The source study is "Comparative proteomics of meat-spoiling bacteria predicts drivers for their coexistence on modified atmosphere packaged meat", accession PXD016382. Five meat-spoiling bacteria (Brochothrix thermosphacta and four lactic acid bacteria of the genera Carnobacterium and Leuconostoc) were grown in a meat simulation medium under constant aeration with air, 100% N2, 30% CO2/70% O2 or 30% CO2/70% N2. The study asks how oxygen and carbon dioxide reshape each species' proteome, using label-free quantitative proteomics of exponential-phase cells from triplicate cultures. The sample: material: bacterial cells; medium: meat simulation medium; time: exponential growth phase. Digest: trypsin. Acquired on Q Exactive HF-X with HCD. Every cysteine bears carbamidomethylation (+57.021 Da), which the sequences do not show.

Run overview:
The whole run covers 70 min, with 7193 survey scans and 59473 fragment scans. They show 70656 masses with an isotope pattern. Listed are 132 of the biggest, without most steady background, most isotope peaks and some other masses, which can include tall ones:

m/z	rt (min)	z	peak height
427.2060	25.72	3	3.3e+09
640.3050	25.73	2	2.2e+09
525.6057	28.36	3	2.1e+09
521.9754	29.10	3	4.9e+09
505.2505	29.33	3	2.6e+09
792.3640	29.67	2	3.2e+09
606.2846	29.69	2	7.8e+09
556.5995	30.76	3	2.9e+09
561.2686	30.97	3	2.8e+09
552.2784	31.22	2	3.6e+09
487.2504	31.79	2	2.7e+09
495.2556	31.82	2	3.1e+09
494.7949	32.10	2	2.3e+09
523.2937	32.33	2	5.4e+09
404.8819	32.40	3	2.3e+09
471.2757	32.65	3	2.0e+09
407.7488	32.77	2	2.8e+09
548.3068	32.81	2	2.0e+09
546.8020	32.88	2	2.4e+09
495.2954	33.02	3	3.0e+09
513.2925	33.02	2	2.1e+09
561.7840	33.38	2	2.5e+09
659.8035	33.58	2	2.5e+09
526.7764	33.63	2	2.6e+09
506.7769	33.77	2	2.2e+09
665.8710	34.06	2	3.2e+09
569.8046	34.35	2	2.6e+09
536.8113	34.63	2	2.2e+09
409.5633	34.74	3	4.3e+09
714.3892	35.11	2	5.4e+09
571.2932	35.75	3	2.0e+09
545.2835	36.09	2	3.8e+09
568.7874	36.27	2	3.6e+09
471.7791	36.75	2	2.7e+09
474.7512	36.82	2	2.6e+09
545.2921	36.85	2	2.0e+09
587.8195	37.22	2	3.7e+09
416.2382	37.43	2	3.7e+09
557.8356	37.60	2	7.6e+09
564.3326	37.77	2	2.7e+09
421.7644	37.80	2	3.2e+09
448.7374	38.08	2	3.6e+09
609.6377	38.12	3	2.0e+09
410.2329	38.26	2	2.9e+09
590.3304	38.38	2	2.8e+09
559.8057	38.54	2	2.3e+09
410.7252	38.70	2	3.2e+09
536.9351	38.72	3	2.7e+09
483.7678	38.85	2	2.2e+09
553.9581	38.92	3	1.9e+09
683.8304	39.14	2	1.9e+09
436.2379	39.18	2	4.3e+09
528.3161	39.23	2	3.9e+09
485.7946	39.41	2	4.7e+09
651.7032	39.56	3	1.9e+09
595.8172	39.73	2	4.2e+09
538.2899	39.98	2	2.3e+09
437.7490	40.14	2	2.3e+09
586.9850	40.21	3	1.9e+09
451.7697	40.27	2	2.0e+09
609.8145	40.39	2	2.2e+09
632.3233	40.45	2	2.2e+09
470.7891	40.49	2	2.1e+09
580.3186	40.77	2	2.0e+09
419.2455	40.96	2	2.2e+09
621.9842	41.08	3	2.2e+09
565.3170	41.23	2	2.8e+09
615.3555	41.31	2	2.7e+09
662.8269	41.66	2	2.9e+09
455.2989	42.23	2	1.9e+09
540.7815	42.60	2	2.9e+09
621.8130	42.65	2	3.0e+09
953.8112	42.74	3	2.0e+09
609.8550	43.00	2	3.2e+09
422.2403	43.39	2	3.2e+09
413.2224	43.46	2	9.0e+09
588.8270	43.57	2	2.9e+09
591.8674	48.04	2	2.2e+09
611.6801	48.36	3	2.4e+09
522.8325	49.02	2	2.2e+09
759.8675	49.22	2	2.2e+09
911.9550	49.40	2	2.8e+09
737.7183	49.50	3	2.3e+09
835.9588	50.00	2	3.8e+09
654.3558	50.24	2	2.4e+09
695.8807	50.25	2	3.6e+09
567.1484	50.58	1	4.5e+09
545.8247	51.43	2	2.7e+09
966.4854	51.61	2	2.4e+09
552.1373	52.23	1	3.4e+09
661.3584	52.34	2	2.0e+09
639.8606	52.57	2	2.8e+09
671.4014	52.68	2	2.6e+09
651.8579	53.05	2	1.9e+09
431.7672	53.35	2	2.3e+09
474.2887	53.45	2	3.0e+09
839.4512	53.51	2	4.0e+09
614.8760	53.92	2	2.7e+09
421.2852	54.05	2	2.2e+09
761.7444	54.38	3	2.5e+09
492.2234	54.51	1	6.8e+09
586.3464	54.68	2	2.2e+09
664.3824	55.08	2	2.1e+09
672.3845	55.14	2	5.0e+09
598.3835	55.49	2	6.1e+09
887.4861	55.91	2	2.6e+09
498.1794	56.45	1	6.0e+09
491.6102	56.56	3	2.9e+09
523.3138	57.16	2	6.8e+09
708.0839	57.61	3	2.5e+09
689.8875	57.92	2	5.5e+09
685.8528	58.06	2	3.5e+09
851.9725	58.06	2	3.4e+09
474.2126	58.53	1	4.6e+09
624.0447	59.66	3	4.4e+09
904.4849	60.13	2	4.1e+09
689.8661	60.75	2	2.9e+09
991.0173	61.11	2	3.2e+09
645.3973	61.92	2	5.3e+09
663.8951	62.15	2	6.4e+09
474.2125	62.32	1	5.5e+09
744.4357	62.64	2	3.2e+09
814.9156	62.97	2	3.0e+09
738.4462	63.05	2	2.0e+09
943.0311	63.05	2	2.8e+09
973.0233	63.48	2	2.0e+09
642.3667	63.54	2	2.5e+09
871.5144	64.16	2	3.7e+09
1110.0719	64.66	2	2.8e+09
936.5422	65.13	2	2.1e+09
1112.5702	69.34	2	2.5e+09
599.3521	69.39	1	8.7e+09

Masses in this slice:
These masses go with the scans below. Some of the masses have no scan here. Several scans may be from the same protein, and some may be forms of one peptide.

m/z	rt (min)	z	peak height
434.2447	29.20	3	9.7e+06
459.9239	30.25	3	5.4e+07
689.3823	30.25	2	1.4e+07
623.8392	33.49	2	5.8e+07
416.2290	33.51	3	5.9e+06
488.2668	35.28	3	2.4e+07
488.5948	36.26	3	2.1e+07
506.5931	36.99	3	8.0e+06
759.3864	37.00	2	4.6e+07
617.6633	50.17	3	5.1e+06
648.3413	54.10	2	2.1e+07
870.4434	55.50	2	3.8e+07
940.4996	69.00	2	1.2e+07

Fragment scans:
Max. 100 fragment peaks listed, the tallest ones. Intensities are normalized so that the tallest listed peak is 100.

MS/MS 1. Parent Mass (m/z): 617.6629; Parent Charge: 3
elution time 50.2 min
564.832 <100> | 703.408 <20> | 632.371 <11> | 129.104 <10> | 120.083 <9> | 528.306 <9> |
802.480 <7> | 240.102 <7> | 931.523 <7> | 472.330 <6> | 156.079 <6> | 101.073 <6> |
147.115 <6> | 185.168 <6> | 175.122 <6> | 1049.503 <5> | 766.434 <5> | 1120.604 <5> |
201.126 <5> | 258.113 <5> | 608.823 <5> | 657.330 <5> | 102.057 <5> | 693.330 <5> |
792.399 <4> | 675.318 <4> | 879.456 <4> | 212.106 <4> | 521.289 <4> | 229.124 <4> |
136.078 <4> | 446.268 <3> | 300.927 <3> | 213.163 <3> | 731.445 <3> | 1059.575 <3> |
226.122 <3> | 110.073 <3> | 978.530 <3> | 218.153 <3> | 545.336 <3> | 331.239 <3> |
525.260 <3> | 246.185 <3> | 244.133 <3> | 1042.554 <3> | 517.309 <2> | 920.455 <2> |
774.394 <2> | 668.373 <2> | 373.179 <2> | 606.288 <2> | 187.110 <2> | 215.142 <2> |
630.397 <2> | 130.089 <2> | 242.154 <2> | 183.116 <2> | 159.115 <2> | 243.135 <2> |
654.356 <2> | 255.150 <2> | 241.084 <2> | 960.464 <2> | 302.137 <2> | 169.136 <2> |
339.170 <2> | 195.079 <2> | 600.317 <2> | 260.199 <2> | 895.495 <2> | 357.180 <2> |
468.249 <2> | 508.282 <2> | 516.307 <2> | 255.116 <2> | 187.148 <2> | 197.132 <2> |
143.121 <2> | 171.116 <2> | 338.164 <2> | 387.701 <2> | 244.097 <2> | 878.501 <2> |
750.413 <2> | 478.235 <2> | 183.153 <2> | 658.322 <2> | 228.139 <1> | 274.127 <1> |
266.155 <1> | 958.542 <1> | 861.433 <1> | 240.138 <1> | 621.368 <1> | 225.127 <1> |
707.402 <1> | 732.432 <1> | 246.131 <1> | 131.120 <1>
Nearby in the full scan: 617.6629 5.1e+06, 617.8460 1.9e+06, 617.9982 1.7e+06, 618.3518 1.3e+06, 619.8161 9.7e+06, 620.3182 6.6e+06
Suggested sequence: DKFSQSVQEVASVDLAK (99%)
From: Flotillin (CKN69_01455, A0A2R7ZYP2)
Annotated peaks: 101.073 (Imm-Q) | 102.057 (Imm-E) | 120.083 (Imm-F) | 129.104 (y1-18) | 130.089 (y1-17) | 147.115 (y1) | 201.126 (y2-17) | 218.153 (y2) | 226.122 (b2-18) | 244.133 (b2) | 302.137 (int(SVD)) | 331.239 (y3) | 338.164 (b6-18(2+)) | 339.170 (int(VQE-18)) | 357.180 (int(VQE)) | 373.179 (int(ASVD)) | 387.701 (b7-18(2+)) | 446.268 (y4) | 478.235 (b4) | 521.289 (y10-18(2+)) | 525.260 (b9(2+)) | 528.306 (y5-17) | 545.336 (y5) | 632.371 (y6) | 675.318 (b6-18) | 693.330 (b6) | 703.408 (y7) | 774.394 (b7-18) | 792.399 (b7) | 802.480 (y8) | 920.455 (b8) | 931.523 (y9) | 1042.554 (y10-17) | 1049.503 (b9) | 1059.575 (y10)

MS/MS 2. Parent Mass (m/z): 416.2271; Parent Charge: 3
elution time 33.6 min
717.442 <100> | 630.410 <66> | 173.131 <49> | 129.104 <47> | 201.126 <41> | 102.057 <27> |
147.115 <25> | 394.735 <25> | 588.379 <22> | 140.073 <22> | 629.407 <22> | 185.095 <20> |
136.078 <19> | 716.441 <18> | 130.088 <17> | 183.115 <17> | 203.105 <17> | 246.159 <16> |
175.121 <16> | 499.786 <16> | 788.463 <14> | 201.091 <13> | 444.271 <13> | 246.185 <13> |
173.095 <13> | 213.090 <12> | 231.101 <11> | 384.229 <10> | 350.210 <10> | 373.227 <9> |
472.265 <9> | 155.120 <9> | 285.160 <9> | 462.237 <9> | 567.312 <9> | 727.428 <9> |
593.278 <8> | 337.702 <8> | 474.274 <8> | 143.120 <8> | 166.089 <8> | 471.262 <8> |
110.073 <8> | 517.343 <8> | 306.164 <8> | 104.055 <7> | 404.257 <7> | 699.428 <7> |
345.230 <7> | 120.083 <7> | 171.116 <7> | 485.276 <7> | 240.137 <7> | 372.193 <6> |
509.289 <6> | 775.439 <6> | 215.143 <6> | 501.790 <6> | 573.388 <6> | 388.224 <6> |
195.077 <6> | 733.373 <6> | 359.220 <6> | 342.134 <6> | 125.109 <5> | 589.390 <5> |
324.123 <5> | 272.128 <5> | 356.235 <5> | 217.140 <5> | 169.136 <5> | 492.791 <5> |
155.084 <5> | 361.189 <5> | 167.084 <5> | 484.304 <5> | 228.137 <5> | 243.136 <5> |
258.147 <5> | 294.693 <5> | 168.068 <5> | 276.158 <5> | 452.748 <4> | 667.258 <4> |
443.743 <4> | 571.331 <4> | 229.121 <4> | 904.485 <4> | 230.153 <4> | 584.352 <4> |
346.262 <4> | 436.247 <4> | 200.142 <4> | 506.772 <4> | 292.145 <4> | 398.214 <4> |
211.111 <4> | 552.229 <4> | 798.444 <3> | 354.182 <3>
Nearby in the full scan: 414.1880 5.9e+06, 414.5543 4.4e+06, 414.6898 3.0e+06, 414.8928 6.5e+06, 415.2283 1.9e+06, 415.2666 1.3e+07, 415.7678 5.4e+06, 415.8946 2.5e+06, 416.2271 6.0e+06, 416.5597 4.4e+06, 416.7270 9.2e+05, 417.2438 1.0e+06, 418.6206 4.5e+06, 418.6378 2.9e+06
Suggested sequence: ETEVAEALKEK (99%)
From: Flotillin (CKN69_01455, A0A2R7ZYP2)
Annotated peaks: 102.057 (a1) | 129.104 (y1-18) | 130.088 (y1-17) | 147.115 (y1) | 203.105 (a2) | 213.090 (b2-18) | 231.101 (b2) | 258.147 (y2-18) | 272.128 (int(AEA)) | 276.158 (y2) | 294.693 (y5(2+)) | 342.134 (b3-18) | 350.210 (y6-18(2+)) | 359.220 (y6(2+)) | 394.735 (y7(2+)) | 404.257 (y3) | 444.271 (y8(2+)) | 499.786 (y9-18(2+)) | 517.343 (y4) | 588.379 (y5) | 788.463 (y7)
Likely co-fragmented peptide: LSGGVAVVK (2+), giving 201.126 (b2) | 246.185 (y2) | 485.276 (b6) | 584.352 (b7) | 629.407 (y7) | 716.441 (y8)

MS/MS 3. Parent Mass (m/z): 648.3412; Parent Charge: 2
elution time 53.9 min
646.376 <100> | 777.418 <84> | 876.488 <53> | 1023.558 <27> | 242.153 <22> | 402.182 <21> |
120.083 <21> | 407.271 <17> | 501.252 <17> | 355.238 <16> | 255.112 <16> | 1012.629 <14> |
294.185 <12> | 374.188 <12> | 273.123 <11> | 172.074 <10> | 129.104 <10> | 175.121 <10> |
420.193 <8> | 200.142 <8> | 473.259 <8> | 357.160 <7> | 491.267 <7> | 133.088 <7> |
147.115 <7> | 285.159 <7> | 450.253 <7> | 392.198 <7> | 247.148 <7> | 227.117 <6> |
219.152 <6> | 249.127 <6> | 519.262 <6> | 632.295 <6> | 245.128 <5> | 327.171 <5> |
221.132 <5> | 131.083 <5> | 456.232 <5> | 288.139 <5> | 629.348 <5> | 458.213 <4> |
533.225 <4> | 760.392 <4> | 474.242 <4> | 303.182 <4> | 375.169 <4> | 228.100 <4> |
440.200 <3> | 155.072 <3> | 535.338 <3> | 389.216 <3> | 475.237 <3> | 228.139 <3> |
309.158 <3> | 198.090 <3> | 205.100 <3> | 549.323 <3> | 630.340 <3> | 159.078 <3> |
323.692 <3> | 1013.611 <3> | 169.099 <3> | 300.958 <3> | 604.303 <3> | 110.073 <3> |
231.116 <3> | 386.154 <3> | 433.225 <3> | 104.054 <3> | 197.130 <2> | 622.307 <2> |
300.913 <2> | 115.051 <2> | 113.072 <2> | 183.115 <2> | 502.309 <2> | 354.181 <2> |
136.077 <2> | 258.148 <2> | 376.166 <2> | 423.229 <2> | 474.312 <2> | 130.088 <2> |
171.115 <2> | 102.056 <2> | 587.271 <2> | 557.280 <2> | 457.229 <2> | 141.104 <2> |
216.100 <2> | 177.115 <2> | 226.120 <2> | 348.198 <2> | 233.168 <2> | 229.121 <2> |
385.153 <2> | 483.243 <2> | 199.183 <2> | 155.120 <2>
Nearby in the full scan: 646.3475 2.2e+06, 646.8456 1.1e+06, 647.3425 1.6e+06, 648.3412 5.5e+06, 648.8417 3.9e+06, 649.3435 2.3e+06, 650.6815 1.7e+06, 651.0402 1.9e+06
Suggested sequence: GGGTFVMPVFQR (99%)
From: Flotillin (CKN69_01455, A0A2R7ZYP2)
Annotated peaks: 104.054 (Imm-M) | 115.051 (b2) | 120.083 (Imm-F) | 131.083 (int(GT-28)) | 159.078 (int(GT)) | 172.074 (b3) | 175.121 (y1) | 197.130 (int(PV)) | 198.090 (int(GGT-18)) | 216.100 (int(GGT)) | 219.152 (int(FV-28)) | 221.132 (int(TF-28)) | 231.116 (int(TF-18)) | 245.128 (a4) | 247.148 (int(FV)) | 249.127 (int(TF)) | 255.112 (b4-18) | 273.123 (b4) | 303.182 (y2) | 348.198 (int(TFV)) | 389.216 (y6(2+)) | 392.198 (a5) | 402.182 (b5-18) | 420.193 (b5) | 433.225 (y3-17) | 450.253 (y3) | 491.267 (a6) | 501.252 (b6-18) | 519.262 (b6) | 549.323 (y4) | 629.348 (y5-17) | 632.295 (b7-18) | 646.376 (y5) | 760.392 (y6-17) | 777.418 (y6) | 876.488 (y7) | 1023.558 (y8)

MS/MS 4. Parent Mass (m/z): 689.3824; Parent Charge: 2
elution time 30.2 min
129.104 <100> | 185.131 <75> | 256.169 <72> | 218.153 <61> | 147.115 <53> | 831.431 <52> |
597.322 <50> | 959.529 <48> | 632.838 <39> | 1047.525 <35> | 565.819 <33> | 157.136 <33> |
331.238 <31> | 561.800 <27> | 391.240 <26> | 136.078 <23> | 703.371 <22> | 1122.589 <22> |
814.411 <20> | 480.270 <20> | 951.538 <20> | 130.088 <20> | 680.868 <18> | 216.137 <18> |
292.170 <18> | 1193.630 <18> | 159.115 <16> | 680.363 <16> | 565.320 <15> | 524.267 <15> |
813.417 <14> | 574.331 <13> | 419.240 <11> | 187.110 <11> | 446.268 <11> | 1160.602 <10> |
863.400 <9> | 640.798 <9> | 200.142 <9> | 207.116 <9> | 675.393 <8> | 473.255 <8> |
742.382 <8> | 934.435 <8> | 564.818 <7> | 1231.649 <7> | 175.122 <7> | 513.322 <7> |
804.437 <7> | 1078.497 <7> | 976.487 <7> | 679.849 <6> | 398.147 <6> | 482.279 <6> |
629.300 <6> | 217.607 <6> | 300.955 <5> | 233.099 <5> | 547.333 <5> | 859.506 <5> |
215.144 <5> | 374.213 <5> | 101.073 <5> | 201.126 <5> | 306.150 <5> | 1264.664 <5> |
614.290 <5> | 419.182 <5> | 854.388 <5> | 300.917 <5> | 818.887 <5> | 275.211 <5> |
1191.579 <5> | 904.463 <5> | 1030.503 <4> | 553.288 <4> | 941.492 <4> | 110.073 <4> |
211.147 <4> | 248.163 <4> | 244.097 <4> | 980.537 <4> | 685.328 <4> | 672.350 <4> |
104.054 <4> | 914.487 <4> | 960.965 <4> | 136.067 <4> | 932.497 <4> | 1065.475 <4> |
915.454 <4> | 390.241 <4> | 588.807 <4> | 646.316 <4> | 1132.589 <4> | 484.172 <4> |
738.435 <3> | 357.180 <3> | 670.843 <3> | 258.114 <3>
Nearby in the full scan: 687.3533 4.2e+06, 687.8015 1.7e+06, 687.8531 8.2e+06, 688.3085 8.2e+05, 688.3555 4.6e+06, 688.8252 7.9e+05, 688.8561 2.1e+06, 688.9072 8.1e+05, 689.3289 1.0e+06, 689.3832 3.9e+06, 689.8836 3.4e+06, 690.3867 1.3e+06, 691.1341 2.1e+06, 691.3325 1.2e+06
Suggested sequence: LAAYKQEQDIAK (99%)
From: Flotillin (CKN69_01455, A0A2R7ZYP2)
Annotated peaks: 101.073 (Imm-Q) | 129.104 (y1-18) | 130.088 (y1-17) | 136.078 (Imm-Y) | 147.115 (y1) | 157.136 (a2) | 185.131 (b2) | 200.142 (y2-18) | 201.126 (y2-17) | 218.153 (y2) | 244.097 (int(QD)) | 256.169 (b3) | 258.114 (int(QE)) | 292.170 (int(YK)) | 306.150 (int(AAY)) | 331.238 (y3) | 357.180 (int(QDI)) | 391.240 (a4) | 419.240 (b4) | 446.268 (y4) | 480.270 (y8(2+)) | 524.267 (b9(2+)) | 547.333 (b5) | 553.288 (y9-17(2+)) | 561.800 (y9(2+)) | 574.331 (y5) | 588.807 (y10-17(2+)) | 597.322 (y10(2+)) | 632.838 (y11(2+)) | 675.393 (b6) | 680.868 (p-17(2+)) | 703.371 (y6) | 804.437 (b7) | 813.417 (y7-18) | 814.411 (y7-17) | 831.431 (y7) | 914.487 (b8-18) | 932.497 (b8) | 959.529 (y8) | 1030.503 (b9-17) | 1047.525 (b9) | 1122.589 (y9) | 1160.602 (b10) | 1193.630 (y10) | 1231.649 (b11) | 1264.664 (y11)

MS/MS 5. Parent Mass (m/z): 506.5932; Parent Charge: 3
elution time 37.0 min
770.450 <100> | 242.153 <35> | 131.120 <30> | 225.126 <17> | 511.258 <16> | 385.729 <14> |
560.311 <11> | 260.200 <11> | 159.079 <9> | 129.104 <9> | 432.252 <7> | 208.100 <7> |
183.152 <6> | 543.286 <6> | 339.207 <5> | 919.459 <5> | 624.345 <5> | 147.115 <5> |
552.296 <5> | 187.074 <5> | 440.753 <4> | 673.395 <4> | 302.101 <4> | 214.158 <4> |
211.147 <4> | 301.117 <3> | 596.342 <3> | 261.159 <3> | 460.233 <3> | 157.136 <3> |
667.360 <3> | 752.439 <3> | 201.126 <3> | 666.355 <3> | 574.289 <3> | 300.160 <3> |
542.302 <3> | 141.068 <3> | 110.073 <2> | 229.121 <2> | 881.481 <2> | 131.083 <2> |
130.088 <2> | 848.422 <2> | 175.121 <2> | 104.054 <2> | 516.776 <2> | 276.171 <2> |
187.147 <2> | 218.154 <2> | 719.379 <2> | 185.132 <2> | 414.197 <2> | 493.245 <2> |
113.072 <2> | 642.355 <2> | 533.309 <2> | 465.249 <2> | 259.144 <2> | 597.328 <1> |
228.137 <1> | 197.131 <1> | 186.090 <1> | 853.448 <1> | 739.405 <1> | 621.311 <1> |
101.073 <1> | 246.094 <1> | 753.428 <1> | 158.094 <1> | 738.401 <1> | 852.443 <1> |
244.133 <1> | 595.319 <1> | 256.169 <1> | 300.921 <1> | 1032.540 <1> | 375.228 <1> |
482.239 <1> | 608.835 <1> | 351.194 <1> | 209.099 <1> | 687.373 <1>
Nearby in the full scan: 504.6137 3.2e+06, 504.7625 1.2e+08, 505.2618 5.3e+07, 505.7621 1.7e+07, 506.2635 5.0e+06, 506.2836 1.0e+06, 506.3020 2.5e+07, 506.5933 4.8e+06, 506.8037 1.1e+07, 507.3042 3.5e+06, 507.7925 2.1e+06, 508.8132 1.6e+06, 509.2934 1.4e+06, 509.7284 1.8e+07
Suggested sequence: DADIAIAEADKETR (90%)
From: Flotillin (CKN69_01455, A0A2R7ZYP2)
Annotated peaks: 158.094 (y1-17) | 159.079 (a2) | 175.121 (y1) | 187.074 (b2) | 259.144 (y2-17) | 276.171 (y2) | 302.101 (b3) | 460.233 (y8(2+)) | 516.776 (y9(2+)) | 533.309 (y4) | 543.286 (y10-18(2+)) | 552.296 (y10(2+)) | 608.835 (y11(2+)) | 666.355 (y12(2+)) | 719.379 (y6) | 848.422 (y7) | 919.459 (y8) | 1032.540 (y9)
Likely co-fragmented peptide: IQPIQGDLK (2+), giving 147.115 (y1) | 242.153 (b2) | 260.200 (y2) | 339.207 (b3) | 375.228 (y3) | 432.252 (y4) | 560.311 (y5) | 673.395 (y6) | 770.450 (y7)

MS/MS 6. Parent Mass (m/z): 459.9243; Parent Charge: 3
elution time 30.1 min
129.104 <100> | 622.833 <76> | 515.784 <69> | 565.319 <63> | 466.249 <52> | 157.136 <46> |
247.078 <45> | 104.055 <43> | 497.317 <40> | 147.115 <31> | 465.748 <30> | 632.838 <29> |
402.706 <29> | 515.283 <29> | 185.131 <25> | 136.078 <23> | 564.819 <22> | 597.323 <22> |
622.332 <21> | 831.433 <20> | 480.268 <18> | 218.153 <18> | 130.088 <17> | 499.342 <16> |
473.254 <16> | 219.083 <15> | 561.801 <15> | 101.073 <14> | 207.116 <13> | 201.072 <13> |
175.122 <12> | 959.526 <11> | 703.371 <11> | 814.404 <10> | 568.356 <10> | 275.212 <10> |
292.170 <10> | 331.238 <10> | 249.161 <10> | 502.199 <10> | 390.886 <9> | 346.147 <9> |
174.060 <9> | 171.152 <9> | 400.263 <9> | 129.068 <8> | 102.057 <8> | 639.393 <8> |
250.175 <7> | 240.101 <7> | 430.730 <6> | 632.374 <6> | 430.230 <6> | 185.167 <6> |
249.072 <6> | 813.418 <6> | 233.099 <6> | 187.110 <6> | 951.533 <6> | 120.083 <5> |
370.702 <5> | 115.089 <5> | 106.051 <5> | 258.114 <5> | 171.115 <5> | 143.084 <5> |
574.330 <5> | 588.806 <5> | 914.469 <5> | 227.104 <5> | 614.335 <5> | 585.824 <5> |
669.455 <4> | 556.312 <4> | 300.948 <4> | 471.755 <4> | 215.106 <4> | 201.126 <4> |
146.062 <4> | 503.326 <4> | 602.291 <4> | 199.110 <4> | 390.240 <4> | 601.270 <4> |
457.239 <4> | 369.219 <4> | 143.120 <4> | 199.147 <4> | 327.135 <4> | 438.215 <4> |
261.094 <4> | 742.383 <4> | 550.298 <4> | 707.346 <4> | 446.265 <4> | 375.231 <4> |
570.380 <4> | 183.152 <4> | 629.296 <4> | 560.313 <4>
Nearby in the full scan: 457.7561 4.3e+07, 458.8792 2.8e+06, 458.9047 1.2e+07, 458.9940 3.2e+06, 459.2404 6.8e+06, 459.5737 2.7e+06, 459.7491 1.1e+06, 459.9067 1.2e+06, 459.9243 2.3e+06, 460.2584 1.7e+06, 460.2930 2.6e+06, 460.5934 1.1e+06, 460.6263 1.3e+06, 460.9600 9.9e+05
Same neutral mass as scan 4, at another charge and at about the same time. The peaks in common include that scan's y5, y6, y7, y8, y8(2+), y9(2+), y10(2+) and y11(2+).
Suggested sequence: LAAYKQEQDIAK (99%)
From: Flotillin (CKN69_01455, A0A2R7ZYP2)
Annotated peaks: 101.073 (Imm-Q) | 102.057 (Imm-E) | 129.104 (y1-18) | 130.088 (y1-17) | 136.078 (Imm-Y) | 147.115 (y1) | 157.136 (a2) | 185.131 (b2) | 201.126 (y2-17) | 218.153 (y2) | 331.238 (y3) | 446.265 (y4) | 471.755 (y8-17(2+)) | 480.268 (y8(2+)) | 556.312 (y5-18) | 561.801 (y9(2+)) | 574.330 (y5) | 588.806 (y10-17(2+)) | 597.323 (y10(2+)) | 632.838 (y11(2+)) | 703.371 (y6) | 813.418 (y7-18) | 814.404 (y7-17) | 831.433 (y7) | 959.526 (y8)

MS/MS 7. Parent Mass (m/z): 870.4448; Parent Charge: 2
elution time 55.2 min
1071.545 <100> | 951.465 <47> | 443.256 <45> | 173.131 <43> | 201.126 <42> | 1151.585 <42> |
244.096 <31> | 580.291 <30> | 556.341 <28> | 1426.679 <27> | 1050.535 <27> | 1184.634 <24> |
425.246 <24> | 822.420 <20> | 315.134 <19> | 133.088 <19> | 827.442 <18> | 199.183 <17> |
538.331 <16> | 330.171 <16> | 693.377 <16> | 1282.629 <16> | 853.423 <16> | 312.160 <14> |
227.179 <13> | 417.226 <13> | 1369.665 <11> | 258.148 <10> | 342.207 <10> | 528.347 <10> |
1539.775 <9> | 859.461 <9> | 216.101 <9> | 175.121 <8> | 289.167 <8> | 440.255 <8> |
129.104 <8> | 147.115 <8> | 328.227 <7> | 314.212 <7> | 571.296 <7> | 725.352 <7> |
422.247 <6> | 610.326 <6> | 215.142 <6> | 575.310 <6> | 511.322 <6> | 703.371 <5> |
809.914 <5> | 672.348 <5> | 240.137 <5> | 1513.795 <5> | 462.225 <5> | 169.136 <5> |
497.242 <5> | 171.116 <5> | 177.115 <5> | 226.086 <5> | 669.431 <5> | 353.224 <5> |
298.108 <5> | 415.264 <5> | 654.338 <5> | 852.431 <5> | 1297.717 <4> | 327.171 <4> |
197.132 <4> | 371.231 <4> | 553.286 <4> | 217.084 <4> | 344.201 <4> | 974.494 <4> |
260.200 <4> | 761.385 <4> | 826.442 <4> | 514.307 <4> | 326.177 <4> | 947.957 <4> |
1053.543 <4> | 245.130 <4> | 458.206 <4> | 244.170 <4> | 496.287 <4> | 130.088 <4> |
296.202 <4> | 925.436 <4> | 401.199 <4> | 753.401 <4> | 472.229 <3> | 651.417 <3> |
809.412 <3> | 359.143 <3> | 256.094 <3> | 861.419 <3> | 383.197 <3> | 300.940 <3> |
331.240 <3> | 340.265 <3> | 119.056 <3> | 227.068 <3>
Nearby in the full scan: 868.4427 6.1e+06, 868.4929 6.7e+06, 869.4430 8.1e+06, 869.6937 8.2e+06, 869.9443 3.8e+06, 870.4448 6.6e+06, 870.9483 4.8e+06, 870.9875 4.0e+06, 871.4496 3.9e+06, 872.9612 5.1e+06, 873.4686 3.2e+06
Suggested sequence: SILGSMTVEEIYQNR (99%)
From: Flotillin (CKN69_01455, A0A2R7ZYP2)
Annotated peaks: 173.131 (a2) | 175.121 (y1) | 201.126 (b2) | 240.137 (int(LGS-18)) | 258.148 (int(LGS)) | 289.167 (y2) | 296.202 (b3-18) | 312.160 (int(TVE-18)) | 314.212 (b3) | 330.171 (int(TVE)) | 353.224 (b4-18) | 371.231 (b4) | 417.226 (y3) | 440.255 (b5-18) | 571.296 (b6-18) | 580.291 (y4) | 672.348 (b7-18) | 693.377 (y5) | 761.385 (y13-18(2+)) | 822.420 (y6) | 951.465 (y7) | 1050.535 (y8) | 1151.585 (y9) | 1282.629 (y10) | 1369.665 (y11) | 1426.679 (y12) | 1539.775 (y13)

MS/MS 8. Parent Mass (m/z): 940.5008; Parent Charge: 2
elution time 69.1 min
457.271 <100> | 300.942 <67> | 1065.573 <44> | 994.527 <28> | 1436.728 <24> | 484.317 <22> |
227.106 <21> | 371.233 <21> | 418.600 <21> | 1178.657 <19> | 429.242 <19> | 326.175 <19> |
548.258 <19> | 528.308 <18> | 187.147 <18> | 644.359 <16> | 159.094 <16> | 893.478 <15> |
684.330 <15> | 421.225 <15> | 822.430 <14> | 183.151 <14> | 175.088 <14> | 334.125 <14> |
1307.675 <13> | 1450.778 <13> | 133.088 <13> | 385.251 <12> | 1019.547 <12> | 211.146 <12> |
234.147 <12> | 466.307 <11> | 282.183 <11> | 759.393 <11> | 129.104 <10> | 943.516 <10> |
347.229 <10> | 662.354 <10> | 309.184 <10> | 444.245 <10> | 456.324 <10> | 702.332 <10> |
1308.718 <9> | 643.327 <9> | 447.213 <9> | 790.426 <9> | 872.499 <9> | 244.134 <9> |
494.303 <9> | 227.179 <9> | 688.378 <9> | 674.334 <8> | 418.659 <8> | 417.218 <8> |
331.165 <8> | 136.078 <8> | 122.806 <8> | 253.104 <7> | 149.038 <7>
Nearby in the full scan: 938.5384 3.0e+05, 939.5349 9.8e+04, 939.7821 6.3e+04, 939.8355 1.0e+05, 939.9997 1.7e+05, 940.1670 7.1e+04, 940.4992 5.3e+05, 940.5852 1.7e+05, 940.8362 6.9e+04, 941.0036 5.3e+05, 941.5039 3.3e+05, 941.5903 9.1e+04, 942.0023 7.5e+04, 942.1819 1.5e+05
Suggested sequence: IGSSVEEIATAAEQFLSK (99%)
From: Flotillin (CKN69_01455, A0A2R7ZYP2)
Annotated peaks: 129.104 (y1-18) | 234.147 (y2) | 331.165 (int(GSSV)) | 347.229 (y3) | 444.245 (b5) | 494.303 (y4) | 674.334 (a7) | 684.330 (b7-18) | 702.332 (b7) | 759.393 (y14-18(2+)) | 822.430 (y7) | 893.478 (y8) | 994.527 (y9) | 1065.573 (y10) | 1178.657 (y11) | 1307.675 (y12) | 1436.728 (y13)

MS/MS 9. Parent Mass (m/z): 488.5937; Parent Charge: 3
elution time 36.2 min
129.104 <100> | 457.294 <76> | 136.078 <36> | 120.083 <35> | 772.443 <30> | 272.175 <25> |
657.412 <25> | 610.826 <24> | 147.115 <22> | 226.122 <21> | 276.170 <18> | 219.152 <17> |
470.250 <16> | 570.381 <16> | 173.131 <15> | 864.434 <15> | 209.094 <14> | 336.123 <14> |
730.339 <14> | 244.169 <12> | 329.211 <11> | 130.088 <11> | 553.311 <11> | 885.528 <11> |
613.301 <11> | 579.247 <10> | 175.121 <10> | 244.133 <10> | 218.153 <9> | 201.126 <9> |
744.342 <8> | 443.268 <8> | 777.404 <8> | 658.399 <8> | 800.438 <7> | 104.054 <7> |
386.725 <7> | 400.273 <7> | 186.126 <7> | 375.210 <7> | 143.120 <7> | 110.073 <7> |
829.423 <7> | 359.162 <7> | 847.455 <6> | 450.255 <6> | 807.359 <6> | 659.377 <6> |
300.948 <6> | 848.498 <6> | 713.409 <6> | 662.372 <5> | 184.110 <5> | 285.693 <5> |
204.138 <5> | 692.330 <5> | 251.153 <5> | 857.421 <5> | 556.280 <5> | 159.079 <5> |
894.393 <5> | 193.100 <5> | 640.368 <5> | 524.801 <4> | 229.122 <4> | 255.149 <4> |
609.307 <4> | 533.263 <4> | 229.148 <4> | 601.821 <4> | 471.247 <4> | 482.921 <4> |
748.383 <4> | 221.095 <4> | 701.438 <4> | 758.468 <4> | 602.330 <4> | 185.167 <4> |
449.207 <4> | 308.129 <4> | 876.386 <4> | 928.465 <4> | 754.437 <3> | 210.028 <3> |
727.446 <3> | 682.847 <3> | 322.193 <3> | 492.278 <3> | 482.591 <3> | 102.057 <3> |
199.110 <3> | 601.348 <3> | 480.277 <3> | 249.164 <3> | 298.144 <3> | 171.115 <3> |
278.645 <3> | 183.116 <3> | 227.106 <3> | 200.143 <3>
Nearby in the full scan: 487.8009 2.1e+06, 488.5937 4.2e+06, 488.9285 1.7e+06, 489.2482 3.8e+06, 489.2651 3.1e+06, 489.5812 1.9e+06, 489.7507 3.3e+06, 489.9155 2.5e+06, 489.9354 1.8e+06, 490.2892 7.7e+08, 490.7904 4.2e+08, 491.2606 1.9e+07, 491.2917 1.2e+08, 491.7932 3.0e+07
Suggested sequence: DKN(+0.98)GYLDSLGKPR (98%)
From: Flotillin (CKN69_01455, A0A2R7ZYP2)
Annotated peaks: 136.078 (Imm-Y) | 143.120 (int(LG-28)) | 171.115 (int(LG)) | 173.131 (int(SL-28)) | 175.121 (y1) | 183.116 (int(SL-18)) | 186.126 (int(GK)) | 193.100 (int(GY-28)) | 201.126 (int(SL)) | 221.095 (int(GY)) | 226.122 (b2-18) | 227.106 (b2-17) | 229.122 (int(LD)) | 229.148 (y4(2+)) | 244.133 (b2) | 255.149 (y2-17) | 272.175 (y2) | 285.693 (y5(2+)) | 329.211 (y6(2+)) | 336.123 (int(N(+0.98)GY)) | 359.162 (b3) | 386.725 (y7(2+)) | 400.273 (y3) | 443.268 (y8(2+)) | 449.207 (int(N(+0.98)GYL)) | 450.255 (y12(3+)) | 457.294 (y4) | 482.591 (p-18(3+)) | 482.921 (p-17(3+)) | 524.801 (y9(2+)) | 553.311 (y10(2+)) | 570.381 (y5) | 579.247 (b5) | 601.821 (y11-18(2+)) | 610.826 (y11(2+)) | 657.412 (y6) | 692.330 (b6) | 754.437 (y7-18) | 772.443 (y7) | 807.359 (b7) | 876.386 (b8-18) | 885.528 (y8) | 894.393 (b8)

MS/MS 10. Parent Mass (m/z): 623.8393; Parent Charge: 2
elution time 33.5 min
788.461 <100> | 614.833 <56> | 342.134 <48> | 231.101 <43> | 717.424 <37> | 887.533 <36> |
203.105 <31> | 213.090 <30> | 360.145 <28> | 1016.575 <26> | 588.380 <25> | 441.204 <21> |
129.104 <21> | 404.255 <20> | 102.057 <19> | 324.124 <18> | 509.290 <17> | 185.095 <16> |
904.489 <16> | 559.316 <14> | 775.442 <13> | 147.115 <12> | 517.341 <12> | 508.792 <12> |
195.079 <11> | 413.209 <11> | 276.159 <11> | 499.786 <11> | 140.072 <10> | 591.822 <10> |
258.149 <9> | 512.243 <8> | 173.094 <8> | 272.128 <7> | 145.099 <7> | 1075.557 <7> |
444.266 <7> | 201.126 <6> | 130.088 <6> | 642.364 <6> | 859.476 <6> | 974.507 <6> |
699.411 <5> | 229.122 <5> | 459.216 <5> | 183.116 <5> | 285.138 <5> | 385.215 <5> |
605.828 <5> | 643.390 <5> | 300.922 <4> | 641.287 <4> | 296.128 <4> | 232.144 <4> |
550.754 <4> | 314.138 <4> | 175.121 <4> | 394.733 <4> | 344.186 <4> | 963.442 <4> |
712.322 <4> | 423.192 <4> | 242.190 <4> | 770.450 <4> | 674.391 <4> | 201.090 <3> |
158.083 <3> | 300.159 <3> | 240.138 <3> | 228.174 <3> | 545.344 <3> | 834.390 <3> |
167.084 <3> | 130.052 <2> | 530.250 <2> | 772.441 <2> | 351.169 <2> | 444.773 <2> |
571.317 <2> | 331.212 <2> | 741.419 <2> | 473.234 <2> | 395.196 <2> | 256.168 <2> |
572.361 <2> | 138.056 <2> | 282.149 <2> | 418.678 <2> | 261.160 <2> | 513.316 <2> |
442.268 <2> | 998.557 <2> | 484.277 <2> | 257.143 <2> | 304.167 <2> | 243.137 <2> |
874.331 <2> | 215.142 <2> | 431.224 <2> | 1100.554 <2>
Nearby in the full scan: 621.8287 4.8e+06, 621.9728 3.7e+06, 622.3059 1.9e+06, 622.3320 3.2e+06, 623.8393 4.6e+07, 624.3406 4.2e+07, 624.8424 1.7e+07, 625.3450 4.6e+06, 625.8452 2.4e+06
The same neutral mass as scan 2, in a different charge state and at about the same time. Recurring here: that scan's y1, y2, y3, y4, y5, y7, y7(2+) and y8(2+).
Suggested sequence: ETEVAEALKEK (99%)
From: Flotillin (CKN69_01455, A0A2R7ZYP2)
Annotated peaks: 102.057 (a1) | 129.104 (y1-18) | 130.088 (y1-17) | 147.115 (y1) | 173.094 (int(AE-28)) | 201.090 (int(AE)) | 201.126 (int(EV-28)) | 203.105 (a2) | 213.090 (b2-18) | 229.122 (int(EV)) | 231.101 (b2) | 242.190 (int(LK)) | 258.149 (y2-18) | 272.128 (int(AEA)) | 276.159 (y2) | 282.149 (int(EVA-18)) | 300.159 (int(EVA)) | 342.134 (b3-18) | 360.145 (b3) | 385.215 (int(AEAL)) | 394.733 (y7(2+)) | 404.255 (y3) | 441.204 (b4-18) | 442.268 (int(EALK)) | 444.266 (y8(2+)) | 459.216 (b4) | 499.786 (y9-18(2+)) | 508.792 (y9(2+)) | 512.243 (b5-18) | 517.341 (y4) | 530.250 (b5) | 559.316 (y10(2+)) | 588.380 (y5) | 614.833 (p-18(2+)) | 641.287 (b6-18) | 699.411 (y6-18) | 712.322 (b7-18) | 717.424 (y6) | 770.450 (y7-18) | 788.461 (y7) | 887.533 (y8) | 998.557 (y9-18) | 1016.575 (y9) | 1100.554 (b10)

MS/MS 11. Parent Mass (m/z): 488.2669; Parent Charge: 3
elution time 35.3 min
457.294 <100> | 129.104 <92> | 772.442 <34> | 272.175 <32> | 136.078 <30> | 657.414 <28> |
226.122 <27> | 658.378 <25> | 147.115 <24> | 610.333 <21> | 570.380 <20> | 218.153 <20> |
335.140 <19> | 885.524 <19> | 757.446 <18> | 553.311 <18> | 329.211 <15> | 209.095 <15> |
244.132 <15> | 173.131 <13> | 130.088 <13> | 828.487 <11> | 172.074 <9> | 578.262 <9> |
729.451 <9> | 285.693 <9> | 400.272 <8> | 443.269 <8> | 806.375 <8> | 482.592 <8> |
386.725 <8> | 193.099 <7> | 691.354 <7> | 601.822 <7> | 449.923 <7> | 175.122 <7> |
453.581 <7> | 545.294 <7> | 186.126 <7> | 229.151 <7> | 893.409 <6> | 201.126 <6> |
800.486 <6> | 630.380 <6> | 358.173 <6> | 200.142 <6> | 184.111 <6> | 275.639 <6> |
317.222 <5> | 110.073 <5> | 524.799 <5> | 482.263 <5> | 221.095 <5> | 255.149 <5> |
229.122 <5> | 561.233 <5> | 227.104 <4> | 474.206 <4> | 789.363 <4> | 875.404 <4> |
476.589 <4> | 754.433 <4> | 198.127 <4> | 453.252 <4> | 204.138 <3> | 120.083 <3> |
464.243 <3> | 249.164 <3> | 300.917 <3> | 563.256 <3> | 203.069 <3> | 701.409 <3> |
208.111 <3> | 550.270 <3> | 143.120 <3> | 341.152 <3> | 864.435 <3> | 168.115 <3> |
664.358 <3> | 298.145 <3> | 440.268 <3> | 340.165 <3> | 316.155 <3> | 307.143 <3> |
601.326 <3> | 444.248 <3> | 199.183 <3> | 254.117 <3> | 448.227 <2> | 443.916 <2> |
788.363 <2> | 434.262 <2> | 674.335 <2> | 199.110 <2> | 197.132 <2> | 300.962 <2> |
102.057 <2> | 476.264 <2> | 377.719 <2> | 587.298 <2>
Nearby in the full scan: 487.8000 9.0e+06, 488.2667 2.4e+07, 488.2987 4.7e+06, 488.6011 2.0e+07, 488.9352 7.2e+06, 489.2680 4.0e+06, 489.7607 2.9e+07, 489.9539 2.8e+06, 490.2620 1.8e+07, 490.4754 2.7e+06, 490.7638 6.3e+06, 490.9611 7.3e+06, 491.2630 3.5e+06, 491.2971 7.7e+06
Relative to scan 9, the neutral mass is about 0.98 Da lighter. Shared peaks include that scan's y6, y6(2+), y7, y7(2+), y8, y8(2+), y9(2+) and y10(2+). Shifted by that mass: scan 9's b3 to 358.173, b5 to 578.262, b6 to 691.354, b7 to 806.375, b8 to 893.409.
Suggested sequence: DKNGYLDSLGKPR (98%)
From: Flotillin (CKN69_01455, A0A2R7ZYP2)
Annotated peaks: 136.078 (Imm-Y) | 172.074 (int(NG)) | 173.131 (int(SL-28)) | 175.122 (y1) | 186.126 (int(GK)) | 193.099 (int(GY-28)) | 201.126 (int(SL)) | 203.069 (int(DS)) | 221.095 (int(GY)) | 226.122 (b2-18) | 227.104 (b2-17) | 229.122 (int(LD)) | 229.151 (y4(2+)) | 244.132 (b2) | 255.149 (y2-17) | 272.175 (y2) | 285.693 (y5(2+)) | 298.145 (int(LDS-18)) | 316.155 (int(LDS)) | 329.211 (y6(2+)) | 335.140 (int(NGY)) | 340.165 (b3-18) | 341.152 (b3-17) | 358.173 (b3) | 377.719 (y7-18(2+)) | 386.725 (y7(2+)) | 400.272 (y3) | 434.262 (y8-18(2+)) | 440.268 (y4-17) | 443.269 (y8(2+)) | 448.227 (int(NGYL)) | 449.923 (y12(3+)) | 457.294 (y4) | 482.263 (p-18(3+)) | 482.592 (p-17(3+)) | 524.799 (y9(2+)) | 550.270 (a5) | 553.311 (y10(2+)) | 561.233 (b5-17) | 570.380 (y5) | 578.262 (b5) | 601.326 (y11-18(2+)) | 601.822 (y11-17(2+)) | 610.333 (y11(2+)) | 657.414 (y6) | 691.354 (b6) | 754.433 (y7-18) | 772.442 (y7) | 788.363 (b7-18) | 806.375 (b7) | 875.404 (b8-18) | 885.524 (y8) | 893.409 (b8)

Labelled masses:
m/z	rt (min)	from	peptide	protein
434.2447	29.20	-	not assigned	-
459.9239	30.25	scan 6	LAAYKQEQDIAK	Flotillin (A0A2R7ZYP2)
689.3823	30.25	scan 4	LAAYKQEQDIAK	Flotillin (A0A2R7ZYP2)
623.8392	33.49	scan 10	ETEVAEALKEK	Flotillin (A0A2R7ZYP2)
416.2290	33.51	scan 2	ETEVAEALKEK	Flotillin (A0A2R7ZYP2)
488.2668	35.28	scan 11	DKNGYLDSLGKPR	Flotillin (A0A2R7ZYP2)
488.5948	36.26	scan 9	DKN(+0.98)GYLDSLGKPR	Flotillin (A0A2R7ZYP2)
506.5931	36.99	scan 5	DADIAIAEADKETR	Flotillin (A0A2R7ZYP2)
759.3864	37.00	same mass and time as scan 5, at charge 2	DADIAIAEADKETR	Flotillin (A0A2R7ZYP2)
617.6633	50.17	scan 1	DKFSQSVQEVASVDLAK	Flotillin (A0A2R7ZYP2)
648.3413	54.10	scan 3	GGGTFVMPVFQR	Flotillin (A0A2R7ZYP2)
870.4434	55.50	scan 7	SILGSMTVEEIYQNR	Flotillin (A0A2R7ZYP2)
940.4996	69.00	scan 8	IGSSVEEIATAAEQFLSK	Flotillin (A0A2R7ZYP2)

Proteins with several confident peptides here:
- Scans 1, 2, 3, 4, 5, 6, 7, 8, 9, 10 and 11: 8 peptides of Flotillin (CKN69_01455, A0A2R7ZYP2). These scans cover residues 59-70, 106-123, 142-173, 188-200, 207-220, 238-248 and 252-263 of its 485 residues.